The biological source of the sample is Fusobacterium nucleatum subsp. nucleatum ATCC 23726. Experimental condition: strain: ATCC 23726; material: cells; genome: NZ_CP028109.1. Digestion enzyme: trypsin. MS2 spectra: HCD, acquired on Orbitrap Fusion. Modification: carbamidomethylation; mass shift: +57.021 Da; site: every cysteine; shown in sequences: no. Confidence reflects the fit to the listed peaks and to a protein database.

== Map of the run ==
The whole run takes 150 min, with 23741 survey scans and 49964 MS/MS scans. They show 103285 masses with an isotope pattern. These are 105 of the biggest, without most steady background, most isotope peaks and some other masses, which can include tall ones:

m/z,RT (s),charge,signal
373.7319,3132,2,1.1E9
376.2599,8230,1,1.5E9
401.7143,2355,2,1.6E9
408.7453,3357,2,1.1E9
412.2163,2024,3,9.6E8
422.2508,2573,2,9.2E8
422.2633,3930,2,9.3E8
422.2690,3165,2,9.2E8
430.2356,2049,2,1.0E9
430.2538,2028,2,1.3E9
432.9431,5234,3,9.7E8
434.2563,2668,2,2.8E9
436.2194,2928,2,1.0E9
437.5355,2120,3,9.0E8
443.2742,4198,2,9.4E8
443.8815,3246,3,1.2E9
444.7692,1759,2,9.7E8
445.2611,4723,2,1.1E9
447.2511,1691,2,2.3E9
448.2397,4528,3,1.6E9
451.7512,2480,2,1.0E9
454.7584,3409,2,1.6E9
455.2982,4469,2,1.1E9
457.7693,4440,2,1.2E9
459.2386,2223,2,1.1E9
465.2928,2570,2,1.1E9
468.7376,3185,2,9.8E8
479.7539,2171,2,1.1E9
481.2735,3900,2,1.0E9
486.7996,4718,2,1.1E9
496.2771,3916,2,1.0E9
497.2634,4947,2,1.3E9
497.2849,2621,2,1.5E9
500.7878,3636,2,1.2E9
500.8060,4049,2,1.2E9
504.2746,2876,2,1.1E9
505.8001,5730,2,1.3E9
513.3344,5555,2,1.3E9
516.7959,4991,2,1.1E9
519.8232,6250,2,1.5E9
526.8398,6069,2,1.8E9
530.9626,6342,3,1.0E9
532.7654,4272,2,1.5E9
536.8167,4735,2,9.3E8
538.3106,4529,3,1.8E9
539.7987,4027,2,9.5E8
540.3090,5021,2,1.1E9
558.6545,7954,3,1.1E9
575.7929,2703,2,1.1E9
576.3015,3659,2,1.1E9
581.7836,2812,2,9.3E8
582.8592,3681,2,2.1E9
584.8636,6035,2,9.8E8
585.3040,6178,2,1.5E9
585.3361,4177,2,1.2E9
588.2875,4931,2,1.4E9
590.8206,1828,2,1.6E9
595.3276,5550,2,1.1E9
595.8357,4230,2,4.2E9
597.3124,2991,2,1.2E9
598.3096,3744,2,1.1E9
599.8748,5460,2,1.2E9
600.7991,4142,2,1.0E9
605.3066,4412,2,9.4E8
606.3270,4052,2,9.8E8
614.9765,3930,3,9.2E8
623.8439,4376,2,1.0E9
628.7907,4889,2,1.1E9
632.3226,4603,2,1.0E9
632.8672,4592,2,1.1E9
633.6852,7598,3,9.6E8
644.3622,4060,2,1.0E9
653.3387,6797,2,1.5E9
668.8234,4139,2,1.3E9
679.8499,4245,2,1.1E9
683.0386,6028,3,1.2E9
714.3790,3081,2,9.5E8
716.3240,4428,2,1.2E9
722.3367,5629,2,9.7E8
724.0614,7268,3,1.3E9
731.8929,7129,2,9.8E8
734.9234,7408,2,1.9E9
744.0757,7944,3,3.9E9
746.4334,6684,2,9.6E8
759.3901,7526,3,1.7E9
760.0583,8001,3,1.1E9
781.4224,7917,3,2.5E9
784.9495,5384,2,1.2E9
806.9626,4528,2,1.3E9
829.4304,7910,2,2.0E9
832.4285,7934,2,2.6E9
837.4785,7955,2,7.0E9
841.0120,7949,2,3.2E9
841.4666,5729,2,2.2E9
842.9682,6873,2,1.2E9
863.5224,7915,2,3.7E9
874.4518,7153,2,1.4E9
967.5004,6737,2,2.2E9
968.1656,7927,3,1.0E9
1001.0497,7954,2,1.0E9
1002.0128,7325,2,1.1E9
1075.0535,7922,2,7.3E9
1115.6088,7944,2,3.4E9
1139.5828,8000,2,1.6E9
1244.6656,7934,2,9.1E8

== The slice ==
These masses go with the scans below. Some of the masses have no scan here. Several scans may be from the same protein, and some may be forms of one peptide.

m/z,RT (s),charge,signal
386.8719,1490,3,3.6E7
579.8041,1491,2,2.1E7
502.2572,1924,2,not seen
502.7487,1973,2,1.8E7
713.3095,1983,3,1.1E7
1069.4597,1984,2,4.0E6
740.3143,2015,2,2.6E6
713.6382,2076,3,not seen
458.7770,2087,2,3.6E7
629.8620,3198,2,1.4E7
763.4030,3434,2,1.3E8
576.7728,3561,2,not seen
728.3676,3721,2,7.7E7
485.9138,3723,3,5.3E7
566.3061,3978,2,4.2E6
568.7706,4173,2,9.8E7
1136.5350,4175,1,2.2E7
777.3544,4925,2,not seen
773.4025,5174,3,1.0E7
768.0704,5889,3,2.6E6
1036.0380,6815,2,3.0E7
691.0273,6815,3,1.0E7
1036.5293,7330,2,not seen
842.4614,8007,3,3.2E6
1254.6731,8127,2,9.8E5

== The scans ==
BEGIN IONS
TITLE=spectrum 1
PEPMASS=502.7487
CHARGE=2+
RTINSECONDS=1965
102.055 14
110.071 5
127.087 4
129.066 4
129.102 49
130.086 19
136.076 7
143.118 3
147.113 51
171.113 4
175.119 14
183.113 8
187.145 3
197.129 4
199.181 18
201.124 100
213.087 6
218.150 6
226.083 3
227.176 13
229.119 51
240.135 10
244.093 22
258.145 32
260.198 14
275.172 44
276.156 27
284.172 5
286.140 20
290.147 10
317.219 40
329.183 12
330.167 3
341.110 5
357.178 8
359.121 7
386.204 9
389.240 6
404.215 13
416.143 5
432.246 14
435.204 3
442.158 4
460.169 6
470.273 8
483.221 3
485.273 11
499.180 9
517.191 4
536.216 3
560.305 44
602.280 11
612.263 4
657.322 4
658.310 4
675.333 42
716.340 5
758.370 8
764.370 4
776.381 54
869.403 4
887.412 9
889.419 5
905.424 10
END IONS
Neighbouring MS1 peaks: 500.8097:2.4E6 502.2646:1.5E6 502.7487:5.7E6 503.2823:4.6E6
First choice: VETN[Deamidated]GADGIK
Conf.: 0.99
Lower-ranked matches: -
Source protein: Phosphoenolpyruvate-dependent sugar phosphotransferase system, EIIA 2 (fruA, D5RB98)
Assignments:
| m/z | ion |
|---|---|
| 102.06 | E immonium |
| 129.07 | int GA |
| 129.10 | y1-H2O |
| 130.09 | y1-NH3 |
| 143.12 | int GI-CO |
| 147.11 | y1 |
| 171.11 | int GI |
| 201.12 | a2 |
| 229.12 | b2 |
| 244.09 | int N[Deamidated]GA |
| 260.20 | y2 |
| 286.14 | int DGI |
| 317.22 | y3 |
| 330.17 | b3 |
| 357.18 | int ADGI |
| 359.12 | int N[Deamidated]GAD |
| 432.25 | y4 |
| 485.27 | y5-H2O |
| 560.31 | y6 |
| 657.32 | y7-H2O |
| 658.31 | y7-NH3 |
| 675.33 | y7 |
| 758.37 | y8-H2O |
| 776.38 | y8 |
| 887.41 | y9-H2O |
| 905.42 | y9 |

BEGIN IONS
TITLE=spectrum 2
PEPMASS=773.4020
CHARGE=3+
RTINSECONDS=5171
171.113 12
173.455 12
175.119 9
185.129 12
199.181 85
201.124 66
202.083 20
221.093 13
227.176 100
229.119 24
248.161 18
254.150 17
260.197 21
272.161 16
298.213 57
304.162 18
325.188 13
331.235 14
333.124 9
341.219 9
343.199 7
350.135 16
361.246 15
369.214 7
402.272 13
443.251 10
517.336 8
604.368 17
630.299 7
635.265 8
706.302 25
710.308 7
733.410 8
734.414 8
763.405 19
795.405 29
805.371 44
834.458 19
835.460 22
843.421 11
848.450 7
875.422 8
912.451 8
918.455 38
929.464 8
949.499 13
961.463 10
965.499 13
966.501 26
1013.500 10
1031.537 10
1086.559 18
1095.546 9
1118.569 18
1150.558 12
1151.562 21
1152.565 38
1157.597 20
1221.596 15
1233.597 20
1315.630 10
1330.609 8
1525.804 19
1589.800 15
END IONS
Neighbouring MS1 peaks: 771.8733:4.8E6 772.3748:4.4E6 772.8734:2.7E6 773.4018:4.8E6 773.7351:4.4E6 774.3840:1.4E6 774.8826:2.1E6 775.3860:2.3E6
First choice: ILAVTACPTGIAHTYM[Oxidation]AEAALK
Conf.: 0.99
Lower-ranked matches: -
Source protein: Phosphoenolpyruvate-dependent sugar phosphotransferase system, EIIA 2 (fruA, D5RB98)
Assignments:
| m/z | ion |
|---|---|
| 199.18 | a2 |
| 227.18 | b2 |
| 254.15 | int AVT-H2O |
| 260.20 | y2 |
| 272.16 | int AVT |
| 298.21 | b3 |
| 331.24 | y3 |
| 333.12 | int TAC |
| 343.20 | int AVTA |
| 369.21 | int PTGI |
| 402.27 | y4 |
| 763.41 | y15-CH4SO^2 |
| 795.41 | y15^2 |
| 843.42 | y16-CH4SO^2 |
| 848.45 | y8-CH4SO |
| 875.42 | y16^2 |
| 912.45 | y8 |
| 929.46 | y18-CH4SO^2 |
| 949.50 | y9-CH4SO |
| 961.46 | y18^2 |
| 966.50 | b10-H2O |
| 1013.50 | y9 |
| 1086.56 | y10-CH4SO |
| 1150.56 | y10 |
| 1157.60 | y11-CH4SO |
| 1221.60 | y11 |
| 1525.80 | y15-CH4SO |
| 1589.80 | y15 |
Further peaks fit a co-eluting peptide: SNLDSLIVATDDER, 2+, precursor 774.38. Ions: y1 175.12, b2 202.08, y2 304.16, y5 635.27, y6 706.30, y7 805.37, y8 918.46, y9 1031.54, y10 1118.57, y11 1233.60

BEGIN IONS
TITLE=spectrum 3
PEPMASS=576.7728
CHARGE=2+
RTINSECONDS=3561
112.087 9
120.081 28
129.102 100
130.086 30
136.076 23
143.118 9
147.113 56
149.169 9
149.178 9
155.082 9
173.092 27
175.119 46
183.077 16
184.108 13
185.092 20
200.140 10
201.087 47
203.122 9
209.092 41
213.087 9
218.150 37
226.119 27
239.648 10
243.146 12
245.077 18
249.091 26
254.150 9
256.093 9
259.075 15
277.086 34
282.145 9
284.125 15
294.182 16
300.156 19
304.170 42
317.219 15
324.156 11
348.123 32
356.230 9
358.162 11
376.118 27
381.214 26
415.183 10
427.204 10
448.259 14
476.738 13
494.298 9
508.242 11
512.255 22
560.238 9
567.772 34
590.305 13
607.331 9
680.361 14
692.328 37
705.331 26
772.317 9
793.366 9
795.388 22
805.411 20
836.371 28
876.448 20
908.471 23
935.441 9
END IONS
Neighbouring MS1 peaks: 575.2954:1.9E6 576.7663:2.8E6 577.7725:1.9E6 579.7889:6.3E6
First choice: M[Oxidation]EAIDEMVAK
Conf.: 0.90
Lower-ranked matches: -
Source protein: Phosphoenolpyruvate-dependent sugar phosphotransferase system, EIIA 2 (fruA, D5RB98)
Assignments:
| m/z | ion |
|---|---|
| 129.10 | y1-H2O |
| 130.09 | y1-NH3 |
| 147.11 | y1 |
| 200.14 | y2-H2O |
| 213.09 | b2-CH4SO |
| 218.15 | y2 |
| 249.09 | a2 |
| 259.08 | b2-H2O |
| 277.09 | b2 |
| 284.13 | b3-CH4SO |
| 300.16 | int AID |
| 317.22 | y3 |
| 348.12 | b3 |
| 358.16 | int IDE |
| 376.12 | int DEM |
| 448.26 | y4 |
| 692.33 | y6 |
| 772.32 | b7-CH4SO |
| 805.41 | y7 |
| 876.45 | y8 |

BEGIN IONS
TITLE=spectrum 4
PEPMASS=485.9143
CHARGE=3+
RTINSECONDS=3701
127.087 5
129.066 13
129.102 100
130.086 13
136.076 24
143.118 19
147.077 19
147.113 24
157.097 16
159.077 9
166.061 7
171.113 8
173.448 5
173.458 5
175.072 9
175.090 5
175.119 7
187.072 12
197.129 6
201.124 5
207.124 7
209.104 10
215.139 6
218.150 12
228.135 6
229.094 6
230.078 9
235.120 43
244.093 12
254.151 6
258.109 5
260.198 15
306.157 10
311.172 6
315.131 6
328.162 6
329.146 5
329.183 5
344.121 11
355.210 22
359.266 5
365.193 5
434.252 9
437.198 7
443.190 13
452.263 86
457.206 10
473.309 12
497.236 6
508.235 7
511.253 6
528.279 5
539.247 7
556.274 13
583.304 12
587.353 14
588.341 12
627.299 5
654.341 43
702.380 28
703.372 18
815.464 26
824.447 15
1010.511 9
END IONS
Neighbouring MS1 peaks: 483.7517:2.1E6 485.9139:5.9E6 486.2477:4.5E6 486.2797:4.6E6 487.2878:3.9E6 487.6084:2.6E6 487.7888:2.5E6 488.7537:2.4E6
First choice: SSTGLGEGIAMPHAK
Conf.: 0.99
Lower-ranked matches: -
Source protein: Phosphoenolpyruvate-dependent sugar phosphotransferase system, EIIA 2 (fruA, D5RB98)
Assignments:
| m/z | ion |
|---|---|
| 129.10 | y1-H2O |
| 130.09 | y1-NH3 |
| 147.08 | a2 |
| 147.11 | y1 |
| 175.07 | b2 |
| 201.12 | y2-NH3 |
| 218.15 | y2 |
| 228.14 | int GLG |
| 244.09 | int GEG |
| 258.11 | b3-H2O |
| 306.16 | int PHA |
| 315.13 | b4-H2O |
| 329.18 | int TGLG |
| 355.21 | y3 |
| 434.25 | y4-H2O |
| 437.20 | int AMPH |
| 452.26 | y4 |
| 583.30 | y5 |
| 654.34 | y6 |
| 824.45 | y8 |
| 1010.51 | y10 |

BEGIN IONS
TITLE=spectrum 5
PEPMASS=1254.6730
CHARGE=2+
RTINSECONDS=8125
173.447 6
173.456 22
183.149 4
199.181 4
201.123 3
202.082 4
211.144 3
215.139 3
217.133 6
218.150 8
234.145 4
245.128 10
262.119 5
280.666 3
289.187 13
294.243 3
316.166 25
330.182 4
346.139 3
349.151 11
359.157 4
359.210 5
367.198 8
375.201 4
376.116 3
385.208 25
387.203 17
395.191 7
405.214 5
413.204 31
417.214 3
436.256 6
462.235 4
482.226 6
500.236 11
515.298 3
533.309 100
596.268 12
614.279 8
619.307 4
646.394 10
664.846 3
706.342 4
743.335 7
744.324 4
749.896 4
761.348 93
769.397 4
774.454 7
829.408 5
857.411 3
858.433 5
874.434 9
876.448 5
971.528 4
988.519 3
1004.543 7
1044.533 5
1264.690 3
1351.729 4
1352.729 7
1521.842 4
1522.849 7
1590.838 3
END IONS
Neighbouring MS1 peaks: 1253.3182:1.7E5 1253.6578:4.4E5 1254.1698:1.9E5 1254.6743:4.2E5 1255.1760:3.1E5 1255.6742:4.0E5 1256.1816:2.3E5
First choice: [Gln->pyro-Glu]-QSTISNFILGLSFITEGAIPFAAK
Conf.: 0.99
Lower-ranked matches: -
Source protein: Phosphoenolpyruvate-dependent sugar phosphotransferase system, EIIA 2 (fruA, D5RB98)
Assignments:
| m/z | ion |
|---|---|
| 183.15 | int IP-CO |
| 201.12 | y2-NH3 |
| 202.08 | int SN |
| 211.14 | int IP |
| 215.14 | int TI |
| 217.13 | int PF-CO |
| 218.15 | y2 |
| 245.13 | int PF |
| 262.12 | int NF |
| 289.19 | y3 |
| 316.17 | int PFA |
| 349.15 | int SNF |
| 359.16 | int TEGA |
| 375.20 | int NFI |
| 385.21 | a4 |
| 387.20 | int PFAA |
| 395.19 | b4-H2O |
| 405.21 | int GLSF |
| 413.20 | b4 |
| 436.26 | y4 |
| 462.24 | int ISNF |
| 482.23 | b5-H2O |
| 500.24 | b5 |
| 533.31 | y5 |
| 596.27 | b6-H2O |
| 614.28 | b6 |
| 646.39 | y6 |
| 743.34 | b7-H2O |
| 744.32 | b7-NH3 |
| 761.35 | b7 |
| 774.45 | y8 |
| 857.41 | b8-NH3 |
| 874.43 | b8 |
| 1004.54 | y10 |
| 1044.53 | b10 |
| 1264.69 | y12 |
| 1351.73 | y13 |
| 1352.73 | y13+i |
| 1521.84 | y15 |
| 1522.85 | y15+i |

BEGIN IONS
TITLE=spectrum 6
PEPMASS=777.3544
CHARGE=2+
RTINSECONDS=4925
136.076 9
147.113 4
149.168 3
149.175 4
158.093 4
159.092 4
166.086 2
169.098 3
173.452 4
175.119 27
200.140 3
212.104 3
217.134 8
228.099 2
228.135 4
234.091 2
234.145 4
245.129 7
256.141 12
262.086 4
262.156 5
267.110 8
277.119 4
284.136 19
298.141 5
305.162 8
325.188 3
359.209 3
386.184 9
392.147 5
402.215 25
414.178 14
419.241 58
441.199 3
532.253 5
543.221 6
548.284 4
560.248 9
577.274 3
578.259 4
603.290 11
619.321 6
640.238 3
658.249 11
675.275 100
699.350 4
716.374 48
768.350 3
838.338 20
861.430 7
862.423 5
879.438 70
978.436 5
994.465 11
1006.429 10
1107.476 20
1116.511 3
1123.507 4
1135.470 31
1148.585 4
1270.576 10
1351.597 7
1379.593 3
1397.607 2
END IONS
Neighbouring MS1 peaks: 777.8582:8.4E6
First choice: no reliable match

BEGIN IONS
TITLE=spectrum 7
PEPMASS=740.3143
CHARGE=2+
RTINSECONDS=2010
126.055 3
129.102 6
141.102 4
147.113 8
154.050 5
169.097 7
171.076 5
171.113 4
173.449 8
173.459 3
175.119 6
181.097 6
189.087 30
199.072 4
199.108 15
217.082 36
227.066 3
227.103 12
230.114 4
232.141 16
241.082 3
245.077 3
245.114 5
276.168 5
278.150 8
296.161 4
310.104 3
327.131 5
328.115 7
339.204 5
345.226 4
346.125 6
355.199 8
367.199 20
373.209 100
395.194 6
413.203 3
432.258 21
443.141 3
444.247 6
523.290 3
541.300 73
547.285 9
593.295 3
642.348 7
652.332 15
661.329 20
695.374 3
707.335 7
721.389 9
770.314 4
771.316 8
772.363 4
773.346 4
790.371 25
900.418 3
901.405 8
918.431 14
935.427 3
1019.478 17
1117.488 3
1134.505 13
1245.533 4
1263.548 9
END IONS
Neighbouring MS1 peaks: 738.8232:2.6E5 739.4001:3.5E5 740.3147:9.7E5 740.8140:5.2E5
First choice: SEEDTQENDSIGR
Conf.: 0.99
Lower-ranked matches: -
Source protein: Phosphoenolpyruvate-dependent sugar phosphotransferase system, EIIA 2 (fruA, D5RB98)
Assignments:
| m/z | ion |
|---|---|
| 175.12 | y1 |
| 189.09 | a2 |
| 199.07 | b2-H2O |
| 217.08 | b2 |
| 232.14 | y2 |
| 328.12 | b3-H2O |
| 345.23 | y3 |
| 346.13 | b3 |
| 432.26 | y4 |
| 443.14 | b4-H2O |
| 547.29 | y5 |
| 661.33 | y6 |
| 772.36 | y7-H2O |
| 773.35 | y7-NH3 |
| 790.37 | y7 |
| 900.42 | y8-H2O |
| 901.41 | y8-NH3 |
| 918.43 | y8 |
| 1019.48 | y9 |
| 1117.49 | y10-NH3 |
| 1134.51 | y10 |
| 1245.53 | y11-H2O |
| 1263.55 | y11 |

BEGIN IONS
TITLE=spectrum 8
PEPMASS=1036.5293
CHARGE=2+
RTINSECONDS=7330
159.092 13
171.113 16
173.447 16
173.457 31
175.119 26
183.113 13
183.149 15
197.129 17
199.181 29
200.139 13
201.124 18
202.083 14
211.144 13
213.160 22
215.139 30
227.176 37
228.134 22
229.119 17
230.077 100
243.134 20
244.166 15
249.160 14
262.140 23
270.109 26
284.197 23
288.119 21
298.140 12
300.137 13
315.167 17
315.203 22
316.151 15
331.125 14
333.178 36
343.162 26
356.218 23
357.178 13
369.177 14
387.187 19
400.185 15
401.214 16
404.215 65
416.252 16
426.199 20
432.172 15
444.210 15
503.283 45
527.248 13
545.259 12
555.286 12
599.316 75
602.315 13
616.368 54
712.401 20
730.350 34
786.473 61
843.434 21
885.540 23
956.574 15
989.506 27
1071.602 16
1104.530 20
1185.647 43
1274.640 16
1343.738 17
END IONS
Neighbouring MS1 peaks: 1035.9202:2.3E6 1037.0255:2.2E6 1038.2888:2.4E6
First choice: N[Deamidated]NLTTNDINDAVGIIVAADK
Conf.: 0.70
Lower-ranked matches: NN[Deamidated]LTTNDINDAVGIIVAADK, probability 0.25
Positional isomers that this scan does not fully resolve.
Source protein: Phosphoenolpyruvate-dependent sugar phosphotransferase system, EIIA 2 (fruA, D5RB98)
Assignments, taking the likeliest candidate:
| m/z | ion |
|---|---|
| 171.11 | int AV |
| 197.13 | int LT-H2O |
| 199.18 | int II-CO |
| 200.14 | int NL-CO |
| 201.12 | int DI-CO |
| 202.08 | a2 |
| 213.16 | int IV |
| 215.14 | int LT |
| 227.18 | int II |
| 228.13 | int NL |
| 229.12 | int DI |
| 230.08 | b2 |
| 262.14 | y2 |
| 284.20 | int GII |
| 315.17 | a3 |
| 316.15 | y3-NH3 |
| 331.13 | int TND |
| 333.18 | y3 |
| 343.16 | b3 |
| 357.18 | int VAAD |
| 387.19 | y4-NH3 |
| 400.19 | int NDAV |
| 404.22 | y4 |
| 426.20 | b4-H2O |
| 432.17 | int TTND |
| 444.21 | b4 |
| 503.28 | y5 |
| 527.25 | b5-H2O |
| 545.26 | b5 |
| 616.37 | y6 |
| 786.47 | y8 |
| 885.54 | y9 |
| 956.57 | y10 |
| 1071.60 | y11 |
| 1185.65 | y12 |

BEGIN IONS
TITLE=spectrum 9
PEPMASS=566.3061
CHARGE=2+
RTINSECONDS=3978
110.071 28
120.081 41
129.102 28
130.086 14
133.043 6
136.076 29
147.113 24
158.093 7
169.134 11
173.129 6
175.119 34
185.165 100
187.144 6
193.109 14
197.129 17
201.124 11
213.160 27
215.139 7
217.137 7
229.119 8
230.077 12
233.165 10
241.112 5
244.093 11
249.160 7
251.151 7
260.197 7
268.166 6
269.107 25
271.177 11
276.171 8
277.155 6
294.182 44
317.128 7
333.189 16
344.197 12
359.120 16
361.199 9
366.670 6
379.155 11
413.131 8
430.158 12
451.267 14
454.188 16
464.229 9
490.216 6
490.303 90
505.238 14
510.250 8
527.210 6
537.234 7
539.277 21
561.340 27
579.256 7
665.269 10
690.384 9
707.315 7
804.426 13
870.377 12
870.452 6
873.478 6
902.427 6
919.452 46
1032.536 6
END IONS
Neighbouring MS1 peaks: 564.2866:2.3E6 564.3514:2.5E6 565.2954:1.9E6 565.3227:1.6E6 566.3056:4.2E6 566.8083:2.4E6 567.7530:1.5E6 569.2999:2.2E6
First choice: VLN[Deamidated]NEAPVFK
Conf.: 0.98
Lower-ranked matches: -
Source protein: Phosphoenolpyruvate-dependent sugar phosphotransferase system, EIIA 2 (fruA, D5RB98)
Assignments:
| m/z | ion |
|---|---|
| 120.08 | F immonium |
| 129.10 | y1-H2O |
| 130.09 | y1-NH3 |
| 147.11 | y1 |
| 169.13 | int PV-CO |
| 185.17 | a2 |
| 197.13 | int PV |
| 201.12 | int LN[Deamidated]-CO |
| 213.16 | b2 |
| 229.12 | int LN[Deamidated] |
| 230.08 | int N[Deamidated]N |
| 244.09 | int NE |
| 268.17 | int APV |
| 276.17 | y2-H2O |
| 277.16 | y2-NH3 |
| 294.18 | y2 |
| 344.20 | int PVF |
| 359.12 | int N[Deamidated]NE |
| 430.16 | int N[Deamidated]NEA |
| 490.30 | y4 |
| 561.34 | y5 |
| 690.38 | y6 |
| 804.43 | y7 |
| 902.43 | y8-NH3 |
| 919.45 | y8 |
| 1032.54 | y9 |

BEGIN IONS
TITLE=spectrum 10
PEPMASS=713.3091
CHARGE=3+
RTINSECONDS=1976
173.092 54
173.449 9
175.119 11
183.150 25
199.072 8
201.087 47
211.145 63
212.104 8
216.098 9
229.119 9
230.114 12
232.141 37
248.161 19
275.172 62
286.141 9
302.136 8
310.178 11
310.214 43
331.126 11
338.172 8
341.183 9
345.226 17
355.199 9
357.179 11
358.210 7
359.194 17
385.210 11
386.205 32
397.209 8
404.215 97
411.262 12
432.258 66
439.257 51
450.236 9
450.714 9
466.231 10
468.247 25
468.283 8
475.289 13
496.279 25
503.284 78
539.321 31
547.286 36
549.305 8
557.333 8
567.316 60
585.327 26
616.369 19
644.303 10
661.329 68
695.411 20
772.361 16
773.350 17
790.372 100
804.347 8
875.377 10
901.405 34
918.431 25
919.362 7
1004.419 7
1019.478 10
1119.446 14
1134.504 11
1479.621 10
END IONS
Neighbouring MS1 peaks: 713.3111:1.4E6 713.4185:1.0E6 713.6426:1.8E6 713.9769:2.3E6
Against scan 7, this peptide measures about 658.29 Da heavier. Shared peaks include scan 7's y3, y4, y5, y6, y7, y8, y9 and y10. Shifted by that mass: that scan's b2 to 875.38 (b8 here), b3 to 1004.42 (b9 here).
First choice: AETNDKSEEDTQENDSIGR
Conf.: 0.99
Lower-ranked matches: -
Source protein: Phosphoenolpyruvate-dependent sugar phosphotransferase system, EIIA 2 (fruA, D5RB98)
Assignments:
| m/z | ion |
|---|---|
| 173.09 | a2 |
| 175.12 | y1 |
| 201.09 | b2 |
| 212.10 | int TQ-H2O |
| 216.10 | int TN |
| 230.11 | int TQ |
| 232.14 | y2 |
| 302.14 | b3 |
| 331.13 | int TND |
| 345.23 | y3 |
| 432.26 | y4 |
| 450.71 | y8-H2O^2 |
| 547.29 | y5 |
| 644.30 | y6-NH3 |
| 661.33 | y6 |
| 772.36 | y7-H2O |
| 773.35 | y7-NH3 |
| 790.37 | y7 |
| 875.38 | b8 |
| 901.41 | y8-NH3 |
| 918.43 | y8 |
| 1004.42 | b9 |
| 1019.48 | y9 |
| 1119.45 | b10 |
| 1134.50 | y10 |
| 1479.62 | y13 |

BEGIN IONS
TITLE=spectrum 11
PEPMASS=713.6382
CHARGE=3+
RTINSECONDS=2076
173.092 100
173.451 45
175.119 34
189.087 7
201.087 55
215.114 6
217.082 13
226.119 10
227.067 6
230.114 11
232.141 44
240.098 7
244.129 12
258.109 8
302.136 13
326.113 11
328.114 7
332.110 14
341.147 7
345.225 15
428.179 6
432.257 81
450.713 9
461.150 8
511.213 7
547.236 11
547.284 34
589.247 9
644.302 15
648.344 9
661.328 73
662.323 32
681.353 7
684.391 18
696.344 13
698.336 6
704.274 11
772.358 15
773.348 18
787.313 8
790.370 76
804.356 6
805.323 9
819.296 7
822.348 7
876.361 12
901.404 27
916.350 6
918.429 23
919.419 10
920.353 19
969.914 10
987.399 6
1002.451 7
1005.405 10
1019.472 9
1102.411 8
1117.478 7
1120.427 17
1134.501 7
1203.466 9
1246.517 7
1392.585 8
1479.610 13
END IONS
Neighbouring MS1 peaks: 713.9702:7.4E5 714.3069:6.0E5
Relative to scan 10, this peptide measures about 0.99 Da heavier. Shared peaks include that scan's y4, y5, y6, y7, y8, y9, y10 and y13. Moved by the same mass: that scan's b8 to 876.36, b9 to 1005.41, b10 to 1120.43.
First choice: AETN[Deamidated]DKSEEDTQENDSIGR
Conf.: 0.95
Lower-ranked matches: -
Source protein: Phosphoenolpyruvate-dependent sugar phosphotransferase system, EIIA 2 (fruA, D5RB98)
Assignments:
| m/z | ion |
|---|---|
| 173.09 | a2 |
| 175.12 | y1 |
| 189.09 | int TN[Deamidated]-CO |
| 201.09 | b2 |
| 215.11 | y2-NH3 |
| 217.08 | int TN[Deamidated] |
| 230.11 | int TQ |
| 232.14 | y2 |
| 240.10 | int QE-H2O |
| 244.13 | int DK |
| 258.11 | int QE |
| 302.14 | b3 |
| 332.11 | int TN[Deamidated]D |
| 345.23 | y3 |
| 432.26 | y4 |
| 450.71 | y8-H2O^2 |
| 461.15 | int ETN[Deamidated]D |
| 547.28 | y5 |
| 644.30 | y6-NH3 |
| 661.33 | y6 |
| 772.36 | y7-H2O |
| 773.35 | y7-NH3 |
| 790.37 | y7 |
| 804.36 | y14^2 |
| 876.36 | b8 |
| 901.40 | y8-NH3 |
| 918.43 | y8 |
| 969.91 | y17^2 |
| 987.40 | b9-H2O |
| 1002.45 | y9-NH3 |
| 1005.41 | b9 |
| 1019.47 | y9 |
| 1102.41 | b10-H2O |
| 1117.48 | y10-NH3 |
| 1120.43 | b10 |
| 1134.50 | y10 |
| 1203.47 | b11-H2O |
| 1246.52 | y11-NH3 |
| 1392.59 | y12 |
| 1479.61 | y13 |

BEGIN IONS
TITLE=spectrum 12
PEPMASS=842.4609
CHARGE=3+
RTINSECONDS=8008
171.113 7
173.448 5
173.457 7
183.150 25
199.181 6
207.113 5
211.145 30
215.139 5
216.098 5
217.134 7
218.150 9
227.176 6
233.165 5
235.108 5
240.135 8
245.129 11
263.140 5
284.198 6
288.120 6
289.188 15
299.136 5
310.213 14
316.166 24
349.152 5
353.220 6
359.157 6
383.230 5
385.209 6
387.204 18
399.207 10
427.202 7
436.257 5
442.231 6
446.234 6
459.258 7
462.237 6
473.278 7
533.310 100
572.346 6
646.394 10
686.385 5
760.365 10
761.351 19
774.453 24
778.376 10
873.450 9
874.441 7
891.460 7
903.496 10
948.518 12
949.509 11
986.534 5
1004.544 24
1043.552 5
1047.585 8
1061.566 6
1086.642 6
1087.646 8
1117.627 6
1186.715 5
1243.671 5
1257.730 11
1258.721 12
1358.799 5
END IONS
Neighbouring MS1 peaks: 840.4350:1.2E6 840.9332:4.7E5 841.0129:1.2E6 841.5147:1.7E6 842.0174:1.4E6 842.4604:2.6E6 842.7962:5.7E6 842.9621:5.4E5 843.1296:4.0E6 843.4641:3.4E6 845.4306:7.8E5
Against scan 5, the neutral mass is about 17.03 Da heavier. The peaks in common include scan 5's y2, y3, y4, y5, y6 and y8. Moved by the same mass: that scan's b7 to 778.38, b8 to 891.46, b10 to 1061.57.
First choice: QSTISNFILGLSFITEGAIPFAAK
Conf.: 0.99
Lower-ranked matches: -
Source protein: Phosphoenolpyruvate-dependent sugar phosphotransferase system, EIIA 2 (fruA, D5RB98)
Assignments:
| m/z | ion |
|---|---|
| 171.11 | int LG |
| 183.15 | int IP-CO |
| 199.18 | int IL-CO |
| 207.11 | int SF-CO |
| 211.15 | int IP |
| 215.14 | int TI |
| 216.10 | b2 |
| 217.13 | int PF-CO |
| 218.15 | y2 |
| 227.18 | int IL |
| 235.11 | int SF |
| 245.13 | int PF |
| 284.20 | int ILG |
| 288.12 | int TEG |
| 289.19 | y3 |
| 299.14 | b3-H2O |
| 316.17 | int PFA |
| 349.15 | int SNF |
| 359.16 | int TEGA |
| 387.20 | int PFAA |
| 436.26 | y4 |
| 462.24 | int ISNF |
| 533.31 | y5 |
| 646.39 | y6 |
| 760.37 | b7-H2O |
| 761.35 | b7-NH3 |
| 774.45 | y8 |
| 778.38 | b7 |
| 873.45 | b8-H2O |
| 874.44 | b8-NH3 |
| 891.46 | b8 |
| 903.50 | y9 |
| 986.53 | b9-H2O |
| 1004.54 | b9 |
| 1043.55 | b10-H2O |
| 1061.57 | b10 |
| 1117.63 | y11 |
| 1243.67 | b12-H2O |

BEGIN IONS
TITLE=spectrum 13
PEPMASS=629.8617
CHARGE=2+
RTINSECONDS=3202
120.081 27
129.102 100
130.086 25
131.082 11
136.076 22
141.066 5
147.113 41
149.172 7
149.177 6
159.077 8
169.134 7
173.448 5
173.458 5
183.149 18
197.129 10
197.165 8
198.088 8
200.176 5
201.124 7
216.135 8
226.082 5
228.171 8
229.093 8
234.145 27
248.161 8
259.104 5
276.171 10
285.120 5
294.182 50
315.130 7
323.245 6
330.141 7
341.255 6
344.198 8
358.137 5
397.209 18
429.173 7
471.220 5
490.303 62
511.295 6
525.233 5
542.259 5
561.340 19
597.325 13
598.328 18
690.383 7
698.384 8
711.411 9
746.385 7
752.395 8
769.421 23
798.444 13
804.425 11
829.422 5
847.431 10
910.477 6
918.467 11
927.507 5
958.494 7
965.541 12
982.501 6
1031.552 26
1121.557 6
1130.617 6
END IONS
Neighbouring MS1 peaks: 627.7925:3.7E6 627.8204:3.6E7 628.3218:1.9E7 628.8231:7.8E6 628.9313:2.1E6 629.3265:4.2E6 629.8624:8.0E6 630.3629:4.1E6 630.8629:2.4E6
Relative to scan 9, this peptide measures about 127.11 Da heavier. The peaks in common include that scan's y1, y2, y4, y5, y6 and y7.
First choice: KVLNNEAPVFK
Conf.: 0.99
Lower-ranked matches: -
Source protein: Phosphoenolpyruvate-dependent sugar phosphotransferase system, EIIA 2 (fruA, D5RB98)
Assignments:
| m/z | ion |
|---|---|
| 120.08 | F immonium |
| 129.10 | y1-H2O |
| 130.09 | y1-NH3 |
| 147.11 | y1 |
| 169.13 | int PV-CO |
| 197.13 | int PV |
| 200.18 | a2 |
| 228.17 | b2 |
| 229.09 | int NN |
| 276.17 | b5-H2O^2 |
| 294.18 | y2 |
| 315.13 | int NEA |
| 323.25 | b3-H2O |
| 341.26 | b3 |
| 344.20 | int PVF |
| 358.14 | int NNE |
| 397.21 | int EAPV |
| 429.17 | int NNEA |
| 471.22 | int LNNE |
| 490.30 | y4 |
| 561.34 | y5 |
| 690.38 | y6 |
| 698.38 | b6 |
| 752.40 | b7-NH3 |
| 769.42 | b7 |
| 804.43 | y7 |
| 918.47 | y8 |
| 965.54 | b9 |
| 1031.55 | y9 |
| 1130.62 | y10 |

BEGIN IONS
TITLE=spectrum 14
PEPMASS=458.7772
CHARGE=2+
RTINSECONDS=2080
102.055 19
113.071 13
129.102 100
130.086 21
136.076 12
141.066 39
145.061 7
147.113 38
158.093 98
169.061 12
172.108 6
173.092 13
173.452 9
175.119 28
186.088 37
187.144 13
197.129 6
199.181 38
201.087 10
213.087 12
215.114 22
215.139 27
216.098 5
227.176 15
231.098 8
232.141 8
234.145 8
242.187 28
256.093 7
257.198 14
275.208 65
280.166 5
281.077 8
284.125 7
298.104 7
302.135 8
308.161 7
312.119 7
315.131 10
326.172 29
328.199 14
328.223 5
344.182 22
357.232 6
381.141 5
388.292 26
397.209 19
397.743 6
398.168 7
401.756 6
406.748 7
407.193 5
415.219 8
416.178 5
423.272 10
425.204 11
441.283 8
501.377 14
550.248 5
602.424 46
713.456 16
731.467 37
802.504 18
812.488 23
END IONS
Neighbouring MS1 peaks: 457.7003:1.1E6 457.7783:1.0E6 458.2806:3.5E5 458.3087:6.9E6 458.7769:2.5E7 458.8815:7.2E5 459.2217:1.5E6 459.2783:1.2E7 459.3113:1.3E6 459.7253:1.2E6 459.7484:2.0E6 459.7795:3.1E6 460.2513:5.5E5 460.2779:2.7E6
First choice: NAETLIKK
Conf.: 0.99
Lower-ranked matches: -
Source protein: Phosphoenolpyruvate-dependent sugar phosphotransferase system, EIIA 2 (fruA, D5RB98)
Assignments:
| m/z | ion |
|---|---|
| 102.06 | E immonium |
| 129.10 | y1-H2O |
| 130.09 | y1-NH3 |
| 147.11 | y1 |
| 158.09 | a2 |
| 169.06 | b2-NH3 |
| 173.09 | int AE-CO |
| 186.09 | b2 |
| 187.14 | int TL-CO |
| 197.13 | int TL-H2O |
| 199.18 | int LI-CO |
| 201.09 | int AE |
| 213.09 | int ET-H2O |
| 215.14 | int TL |
| 227.18 | int LI |
| 231.10 | int ET |
| 242.19 | int IK |
| 257.20 | y2-H2O |
| 275.21 | y2 |
| 284.13 | int AET-H2O |
| 298.10 | b3-NH3 |
| 302.14 | int AET |
| 315.13 | b3 |
| 326.17 | int ETL-H2O |
| 328.22 | int TLI |
| 344.18 | int ETL |
| 357.23 | y6-H2O^2 |
| 388.29 | y3 |
| 398.17 | b4-H2O |
| 401.76 | y7^2 |
| 415.22 | int AETL |
| 416.18 | b4 |
| 501.38 | y4 |
| 602.42 | y5 |
| 713.46 | y6-H2O |
| 731.47 | y6 |
| 802.50 | y7 |

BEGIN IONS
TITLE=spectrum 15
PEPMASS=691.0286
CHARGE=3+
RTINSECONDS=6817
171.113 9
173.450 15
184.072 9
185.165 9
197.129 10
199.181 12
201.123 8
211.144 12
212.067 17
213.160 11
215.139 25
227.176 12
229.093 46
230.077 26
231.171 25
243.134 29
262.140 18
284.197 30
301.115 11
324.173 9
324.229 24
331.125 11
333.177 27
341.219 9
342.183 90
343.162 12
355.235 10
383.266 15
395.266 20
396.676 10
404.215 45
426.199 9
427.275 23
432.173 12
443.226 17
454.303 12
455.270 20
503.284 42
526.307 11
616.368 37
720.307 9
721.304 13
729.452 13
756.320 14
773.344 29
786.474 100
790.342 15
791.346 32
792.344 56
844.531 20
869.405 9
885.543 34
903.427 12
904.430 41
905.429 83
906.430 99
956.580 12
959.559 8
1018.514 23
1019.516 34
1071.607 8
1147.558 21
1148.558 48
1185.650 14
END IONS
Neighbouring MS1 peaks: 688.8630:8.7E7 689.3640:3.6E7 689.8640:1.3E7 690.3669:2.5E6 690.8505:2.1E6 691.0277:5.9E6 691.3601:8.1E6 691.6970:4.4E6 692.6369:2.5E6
First choice: NNLTTNDINDAVGIIVAADK
Conf.: 0.99
Lower-ranked matches: -
Source protein: Phosphoenolpyruvate-dependent sugar phosphotransferase system, EIIA 2 (fruA, D5RB98)
Assignments:
| m/z | ion |
|---|---|
| 212.07 | b2-NH3 |
| 229.09 | b2 |
| 262.14 | y2 |
| 284.20 | int GII |
| 301.12 | int NDA |
| 331.13 | int TND |
| 333.18 | y3 |
| 341.22 | int AVGI |
| 343.16 | int NDI |
| 355.24 | int IVAA |
| 383.27 | int VGII |
| 404.22 | y4 |
| 426.20 | b4-NH3 |
| 432.17 | int TTND |
| 443.23 | b4 |
| 503.28 | y5 |
| 616.37 | y6 |
| 729.45 | y7 |
| 756.32 | b7-NH3 |
| 773.34 | b7 |
| 786.47 | y8 |
| 869.41 | b8-NH3 |
| 885.54 | y9 |
| 956.58 | y10 |
| 1071.61 | y11 |
| 1185.65 | y12 |

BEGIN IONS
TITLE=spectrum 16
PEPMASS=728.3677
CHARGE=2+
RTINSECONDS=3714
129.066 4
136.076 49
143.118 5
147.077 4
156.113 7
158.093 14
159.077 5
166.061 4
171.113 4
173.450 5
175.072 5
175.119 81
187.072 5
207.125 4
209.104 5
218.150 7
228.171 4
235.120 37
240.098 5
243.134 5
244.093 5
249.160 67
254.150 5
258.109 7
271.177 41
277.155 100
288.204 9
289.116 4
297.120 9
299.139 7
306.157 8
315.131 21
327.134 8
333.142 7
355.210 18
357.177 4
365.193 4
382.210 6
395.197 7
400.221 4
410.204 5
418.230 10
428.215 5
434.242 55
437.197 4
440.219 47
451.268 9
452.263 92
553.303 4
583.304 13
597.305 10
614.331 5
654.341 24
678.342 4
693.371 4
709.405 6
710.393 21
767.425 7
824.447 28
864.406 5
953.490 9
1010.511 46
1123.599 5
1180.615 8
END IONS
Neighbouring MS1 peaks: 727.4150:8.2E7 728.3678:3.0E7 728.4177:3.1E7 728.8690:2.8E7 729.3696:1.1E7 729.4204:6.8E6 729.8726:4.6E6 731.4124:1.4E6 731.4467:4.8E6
Same neutral mass as scan 4, at another charge and at about the same time. Recurring here: scan 4's b2, y2, y3, y4, y5, y6, y8 and y10.
First choice: SSTGLGEGIAMPHAK
Conf.: 0.99
Lower-ranked matches: -
Source protein: Phosphoenolpyruvate-dependent sugar phosphotransferase system, EIIA 2 (fruA, D5RB98)
Assignments:
| m/z | ion |
|---|---|
| 147.08 | a2 |
| 175.07 | b2 |
| 218.15 | y2 |
| 244.09 | int GEG |
| 258.11 | b3-H2O |
| 306.16 | int PHA |
| 315.13 | b4-H2O |
| 333.14 | b4 |
| 355.21 | y3 |
| 357.18 | int GLGE |
| 428.22 | b5-H2O |
| 437.20 | int AMPH |
| 452.26 | y4 |
| 583.30 | y5 |
| 654.34 | y6 |
| 767.43 | y7 |
| 824.45 | y8 |
| 953.49 | y9 |
| 1010.51 | y10 |
| 1123.60 | y11 |
| 1180.62 | y12 |

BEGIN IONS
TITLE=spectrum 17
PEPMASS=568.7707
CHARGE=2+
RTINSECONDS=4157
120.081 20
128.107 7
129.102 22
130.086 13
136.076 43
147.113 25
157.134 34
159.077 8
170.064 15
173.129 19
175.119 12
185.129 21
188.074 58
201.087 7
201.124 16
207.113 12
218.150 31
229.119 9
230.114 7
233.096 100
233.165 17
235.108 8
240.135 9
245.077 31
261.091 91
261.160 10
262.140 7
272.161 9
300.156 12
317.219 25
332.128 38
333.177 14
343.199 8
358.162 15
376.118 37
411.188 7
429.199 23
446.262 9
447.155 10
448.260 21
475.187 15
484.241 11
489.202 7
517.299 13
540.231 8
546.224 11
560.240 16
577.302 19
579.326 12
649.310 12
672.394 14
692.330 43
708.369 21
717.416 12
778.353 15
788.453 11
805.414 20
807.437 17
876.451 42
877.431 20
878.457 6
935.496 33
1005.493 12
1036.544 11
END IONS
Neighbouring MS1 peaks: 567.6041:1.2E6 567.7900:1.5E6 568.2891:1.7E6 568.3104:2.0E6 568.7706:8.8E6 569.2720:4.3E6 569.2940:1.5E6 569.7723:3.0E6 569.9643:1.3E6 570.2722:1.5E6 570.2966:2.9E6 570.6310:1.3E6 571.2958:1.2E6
Compared with scan 3, this peptide measures about 16.00 Da lighter. Shared peaks include scan 3's y1, y2, y3, y4, y6, y7 and y8.
First choice: MEAIDEMVAK
Conf.: 0.99
Lower-ranked matches: -
Source protein: Phosphoenolpyruvate-dependent sugar phosphotransferase system, EIIA 2 (fruA, D5RB98)
Assignments:
| m/z | ion |
|---|---|
| 129.10 | y1-H2O |
| 130.09 | y1-NH3 |
| 147.11 | y1 |
| 157.13 | int AI-CO |
| 185.13 | int AI |
| 201.09 | int EA |
| 201.12 | y2-NH3 |
| 218.15 | y2 |
| 229.12 | int ID |
| 233.10 | a2 |
| 245.08 | int DE |
| 261.09 | b2 |
| 300.16 | int AID |
| 317.22 | y3 |
| 332.13 | b3 |
| 358.16 | int IDE |
| 376.12 | int DEM |
| 429.20 | int EAID |
| 448.26 | y4 |
| 475.19 | int DEMV |
| 489.20 | int IDEM |
| 560.24 | b5 |
| 577.30 | y5 |
| 692.33 | y6 |
| 805.41 | y7 |
| 876.45 | y8 |
| 1005.49 | y9 |

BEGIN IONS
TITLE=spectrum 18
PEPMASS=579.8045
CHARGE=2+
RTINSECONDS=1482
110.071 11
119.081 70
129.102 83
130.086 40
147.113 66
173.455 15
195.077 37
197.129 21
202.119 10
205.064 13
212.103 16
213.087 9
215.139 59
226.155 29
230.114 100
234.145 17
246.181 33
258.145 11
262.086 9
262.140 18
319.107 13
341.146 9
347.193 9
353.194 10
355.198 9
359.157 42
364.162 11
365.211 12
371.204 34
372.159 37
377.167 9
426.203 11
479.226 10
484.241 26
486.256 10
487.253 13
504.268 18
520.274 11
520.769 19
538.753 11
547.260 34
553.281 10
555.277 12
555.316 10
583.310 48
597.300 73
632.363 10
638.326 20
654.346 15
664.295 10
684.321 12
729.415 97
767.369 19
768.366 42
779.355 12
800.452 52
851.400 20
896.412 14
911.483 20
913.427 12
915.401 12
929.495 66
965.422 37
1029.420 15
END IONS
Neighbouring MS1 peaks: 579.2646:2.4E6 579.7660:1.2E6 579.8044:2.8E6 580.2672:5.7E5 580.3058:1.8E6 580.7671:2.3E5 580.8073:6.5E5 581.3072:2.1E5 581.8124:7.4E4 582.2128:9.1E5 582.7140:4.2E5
First choice: TQEAPKEEVK
Conf.: 0.99
Lower-ranked matches: -
Source protein: Phosphoenolpyruvate-dependent sugar phosphotransferase system, EIIA 2 (fruA, D5RB98)
Assignments:
| m/z | ion |
|---|---|
| 129.10 | y1-H2O |
| 130.09 | y1-NH3 |
| 147.11 | y1 |
| 202.12 | a2 |
| 212.10 | b2-H2O |
| 213.09 | b2-NH3 |
| 226.16 | int PK |
| 230.11 | b2 |
| 246.18 | y2 |
| 258.15 | int KE |
| 341.15 | b3-H2O |
| 355.20 | int PKE |
| 359.16 | b3 |
| 365.21 | y6^2 |
| 484.24 | int PKEE |
| 486.26 | y4-H2O |
| 504.27 | y4 |
| 520.27 | y9-H2O^2 |
| 520.77 | y9-NH3^2 |
| 583.31 | int PKEEV |
| 632.36 | y5 |
| 729.42 | y6 |
| 800.45 | y7 |
| 911.48 | y8-H2O |
| 913.43 | b8 |
| 929.50 | y8 |

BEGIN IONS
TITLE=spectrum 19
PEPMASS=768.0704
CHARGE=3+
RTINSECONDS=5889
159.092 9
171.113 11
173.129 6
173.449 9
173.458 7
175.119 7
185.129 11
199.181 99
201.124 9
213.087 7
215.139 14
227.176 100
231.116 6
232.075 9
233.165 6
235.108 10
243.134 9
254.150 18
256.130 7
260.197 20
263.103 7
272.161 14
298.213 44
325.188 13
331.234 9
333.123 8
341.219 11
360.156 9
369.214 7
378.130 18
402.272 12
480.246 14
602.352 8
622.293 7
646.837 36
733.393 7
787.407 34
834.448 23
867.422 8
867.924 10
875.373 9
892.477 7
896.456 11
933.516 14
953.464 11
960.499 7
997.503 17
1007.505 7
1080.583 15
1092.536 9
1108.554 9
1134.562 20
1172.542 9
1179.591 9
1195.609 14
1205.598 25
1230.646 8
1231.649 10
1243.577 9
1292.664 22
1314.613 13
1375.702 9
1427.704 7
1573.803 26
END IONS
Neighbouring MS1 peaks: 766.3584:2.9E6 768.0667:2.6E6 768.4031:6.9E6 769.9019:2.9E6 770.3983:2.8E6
Against scan 2, this peptide measures about 15.99 Da lighter. The peaks in common include scan 2's b2, b3, y2, y3 and y4. Shifted by that mass: scan 2's y8 to 896.46, y9 to 997.50, y10 to 1134.56, y11 to 1205.60, y15 to 1573.80.
First choice: ILAVTACPTGIAHTYMAEAALK
Conf.: 0.99
Lower-ranked matches: -
Source protein: Phosphoenolpyruvate-dependent sugar phosphotransferase system, EIIA 2 (fruA, D5RB98)
Assignments:
| m/z | ion |
|---|---|
| 171.11 | int AV |
| 173.13 | int VT-CO |
| 185.13 | int LA |
| 199.18 | a2 |
| 201.12 | int VT |
| 227.18 | b2 |
| 232.08 | int AC |
| 254.15 | int AVT-H2O |
| 256.13 | int PTG |
| 260.20 | y2 |
| 272.16 | int AVT |
| 298.21 | b3 |
| 331.23 | y3 |
| 333.12 | int TAC |
| 369.21 | int PTGI |
| 402.27 | y4 |
| 602.35 | y6 |
| 733.39 | y7 |
| 787.41 | y15^2 |
| 867.42 | y16^2 |
| 867.92 | y16^2+i |
| 896.46 | y8 |
| 953.46 | y18^2 |
| 997.50 | y9 |
| 1134.56 | y10 |
| 1205.60 | y11 |
| 1375.70 | y13 |
| 1573.80 | y15 |

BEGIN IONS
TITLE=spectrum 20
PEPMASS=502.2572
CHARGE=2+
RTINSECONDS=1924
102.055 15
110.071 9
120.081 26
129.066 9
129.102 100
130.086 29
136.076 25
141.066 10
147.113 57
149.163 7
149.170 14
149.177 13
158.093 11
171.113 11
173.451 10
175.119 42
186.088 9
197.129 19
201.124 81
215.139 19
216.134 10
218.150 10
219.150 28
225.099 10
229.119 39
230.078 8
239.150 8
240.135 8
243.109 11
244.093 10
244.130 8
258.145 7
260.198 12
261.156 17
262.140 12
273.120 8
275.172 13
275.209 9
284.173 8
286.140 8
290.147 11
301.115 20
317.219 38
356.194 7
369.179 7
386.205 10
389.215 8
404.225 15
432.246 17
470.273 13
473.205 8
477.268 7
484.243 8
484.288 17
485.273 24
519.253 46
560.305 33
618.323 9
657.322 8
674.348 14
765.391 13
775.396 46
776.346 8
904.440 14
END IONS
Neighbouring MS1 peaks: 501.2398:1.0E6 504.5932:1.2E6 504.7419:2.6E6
Against scan 1, this peptide measures about 0.98 Da lighter. The peaks in common include that scan's b2, y1, y2, y3, y4 and y6. Shifted by that mass: that scan's y7 to 674.35, y8 to 775.40, y9 to 904.44.
First choice: VETNGADGIK
Conf.: 0.99
Lower-ranked matches: -
Source protein: Phosphoenolpyruvate-dependent sugar phosphotransferase system, EIIA 2 (fruA, D5RB98)
Assignments:
| m/z | ion |
|---|---|
| 102.06 | E immonium |
| 129.10 | y1-H2O |
| 130.09 | y1-NH3 |
| 147.11 | y1 |
| 201.12 | a2 |
| 229.12 | b2 |
| 243.11 | int NGA |
| 244.09 | int GAD |
| 260.20 | y2 |
| 273.12 | int TNG |
| 286.14 | int DGI |
| 301.12 | int GADG |
| 317.22 | y3 |
| 432.25 | y4 |
| 485.27 | y5-H2O |
| 560.31 | y6 |
| 657.32 | y7-NH3 |
| 674.35 | y7 |
| 775.40 | y8 |
| 904.44 | y9 |

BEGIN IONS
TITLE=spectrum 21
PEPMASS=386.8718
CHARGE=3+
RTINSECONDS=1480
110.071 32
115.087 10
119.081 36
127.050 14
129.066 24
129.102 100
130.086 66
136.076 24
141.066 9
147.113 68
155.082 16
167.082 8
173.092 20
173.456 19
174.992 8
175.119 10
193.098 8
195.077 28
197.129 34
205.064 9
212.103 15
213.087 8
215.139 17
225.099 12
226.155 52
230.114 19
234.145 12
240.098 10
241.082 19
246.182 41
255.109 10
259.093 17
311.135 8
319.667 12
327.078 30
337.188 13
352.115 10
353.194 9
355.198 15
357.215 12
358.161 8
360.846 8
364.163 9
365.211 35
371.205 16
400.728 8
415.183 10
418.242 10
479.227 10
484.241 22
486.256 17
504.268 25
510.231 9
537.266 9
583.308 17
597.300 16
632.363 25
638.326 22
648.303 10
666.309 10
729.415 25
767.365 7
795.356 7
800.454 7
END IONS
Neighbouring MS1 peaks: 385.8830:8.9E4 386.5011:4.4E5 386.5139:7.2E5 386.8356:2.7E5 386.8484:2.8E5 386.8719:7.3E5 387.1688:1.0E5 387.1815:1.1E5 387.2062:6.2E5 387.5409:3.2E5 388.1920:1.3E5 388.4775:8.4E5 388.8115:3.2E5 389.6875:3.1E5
The same neutral mass as scan 18, at another charge and at about the same time. The peaks in common include that scan's b2, y1, y2, y4, y5, y6, y6^2 and y7.
First choice: TQEAPKEEVK
Conf.: 0.99
Lower-ranked matches: -
Source protein: Phosphoenolpyruvate-dependent sugar phosphotransferase system, EIIA 2 (fruA, D5RB98)
Assignments:
| m/z | ion |
|---|---|
| 129.10 | y1-H2O |
| 130.09 | y1-NH3 |
| 147.11 | y1 |
| 212.10 | b2-H2O |
| 213.09 | b2-NH3 |
| 230.11 | b2 |
| 246.18 | y2 |
| 337.19 | int PKE-H2O |
| 355.20 | int PKE |
| 357.22 | y3-H2O |
| 358.16 | int EEV |
| 365.21 | y6^2 |
| 400.73 | y7^2 |
| 484.24 | int PKEE |
| 486.26 | y4-H2O |
| 504.27 | y4 |
| 583.31 | int PKEEV |
| 632.36 | y5 |
| 729.42 | y6 |
| 767.37 | b7-NH3 |
| 800.45 | y7 |

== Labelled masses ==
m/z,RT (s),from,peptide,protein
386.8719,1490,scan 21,TQEAPKEEVK,fruA
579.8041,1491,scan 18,TQEAPKEEVK,fruA
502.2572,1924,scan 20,VETNGADGIK,fruA
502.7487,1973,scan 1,VETN[Deamidated]GADGIK,fruA
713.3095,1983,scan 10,AETNDKSEEDTQENDSIGR,fruA
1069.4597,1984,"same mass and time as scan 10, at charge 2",AETNDKSEEDTQENDSIGR,fruA
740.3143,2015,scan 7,SEEDTQENDSIGR,fruA
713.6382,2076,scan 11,AETN[Deamidated]DKSEEDTQENDSIGR,fruA
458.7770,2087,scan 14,NAETLIKK,fruA
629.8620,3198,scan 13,KVLNNEAPVFK,fruA
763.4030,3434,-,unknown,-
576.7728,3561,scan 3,M[Oxidation]EAIDEMVAK,fruA
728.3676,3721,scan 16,SSTGLGEGIAMPHAK,fruA
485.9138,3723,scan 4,SSTGLGEGIAMPHAK,fruA
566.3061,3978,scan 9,VLN[Deamidated]NEAPVFK,fruA
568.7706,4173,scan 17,MEAIDEMVAK,fruA
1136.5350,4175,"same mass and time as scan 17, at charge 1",MEAIDEMVAK,fruA
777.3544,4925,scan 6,unknown,-
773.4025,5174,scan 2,ILAVTACPTGIAHTYM[Oxidation]AEAALK,fruA
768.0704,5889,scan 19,ILAVTACPTGIAHTYMAEAALK,fruA
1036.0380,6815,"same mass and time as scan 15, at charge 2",NNLTTNDINDAVGIIVAADK,fruA
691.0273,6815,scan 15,NNLTTNDINDAVGIIVAADK,fruA
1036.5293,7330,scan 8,N[Deamidated]NLTTNDINDAVGIIVAADK (site uncertain),fruA
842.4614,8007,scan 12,QSTISNFILGLSFITEGAIPFAAK,fruA
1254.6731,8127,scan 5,[Gln->pyro-Glu]-QSTISNFILGLSFITEGAIPFAAK,fruA

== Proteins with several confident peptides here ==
- Scans 1, 2, 3, 4, 5, 7, 8, 9, 10, 11, 12, 13, 14, 15, 16, 17, 18, 19, 20 and 21: 12 peptides of Phosphoenolpyruvate-dependent sugar phosphotransferase system, EIIA 2 (fruA, D5RB98). These scans cover residues 22-31, 55-69, 153-162, 172-193, 205-234, 257-293 and 528-551 of its 623 residues.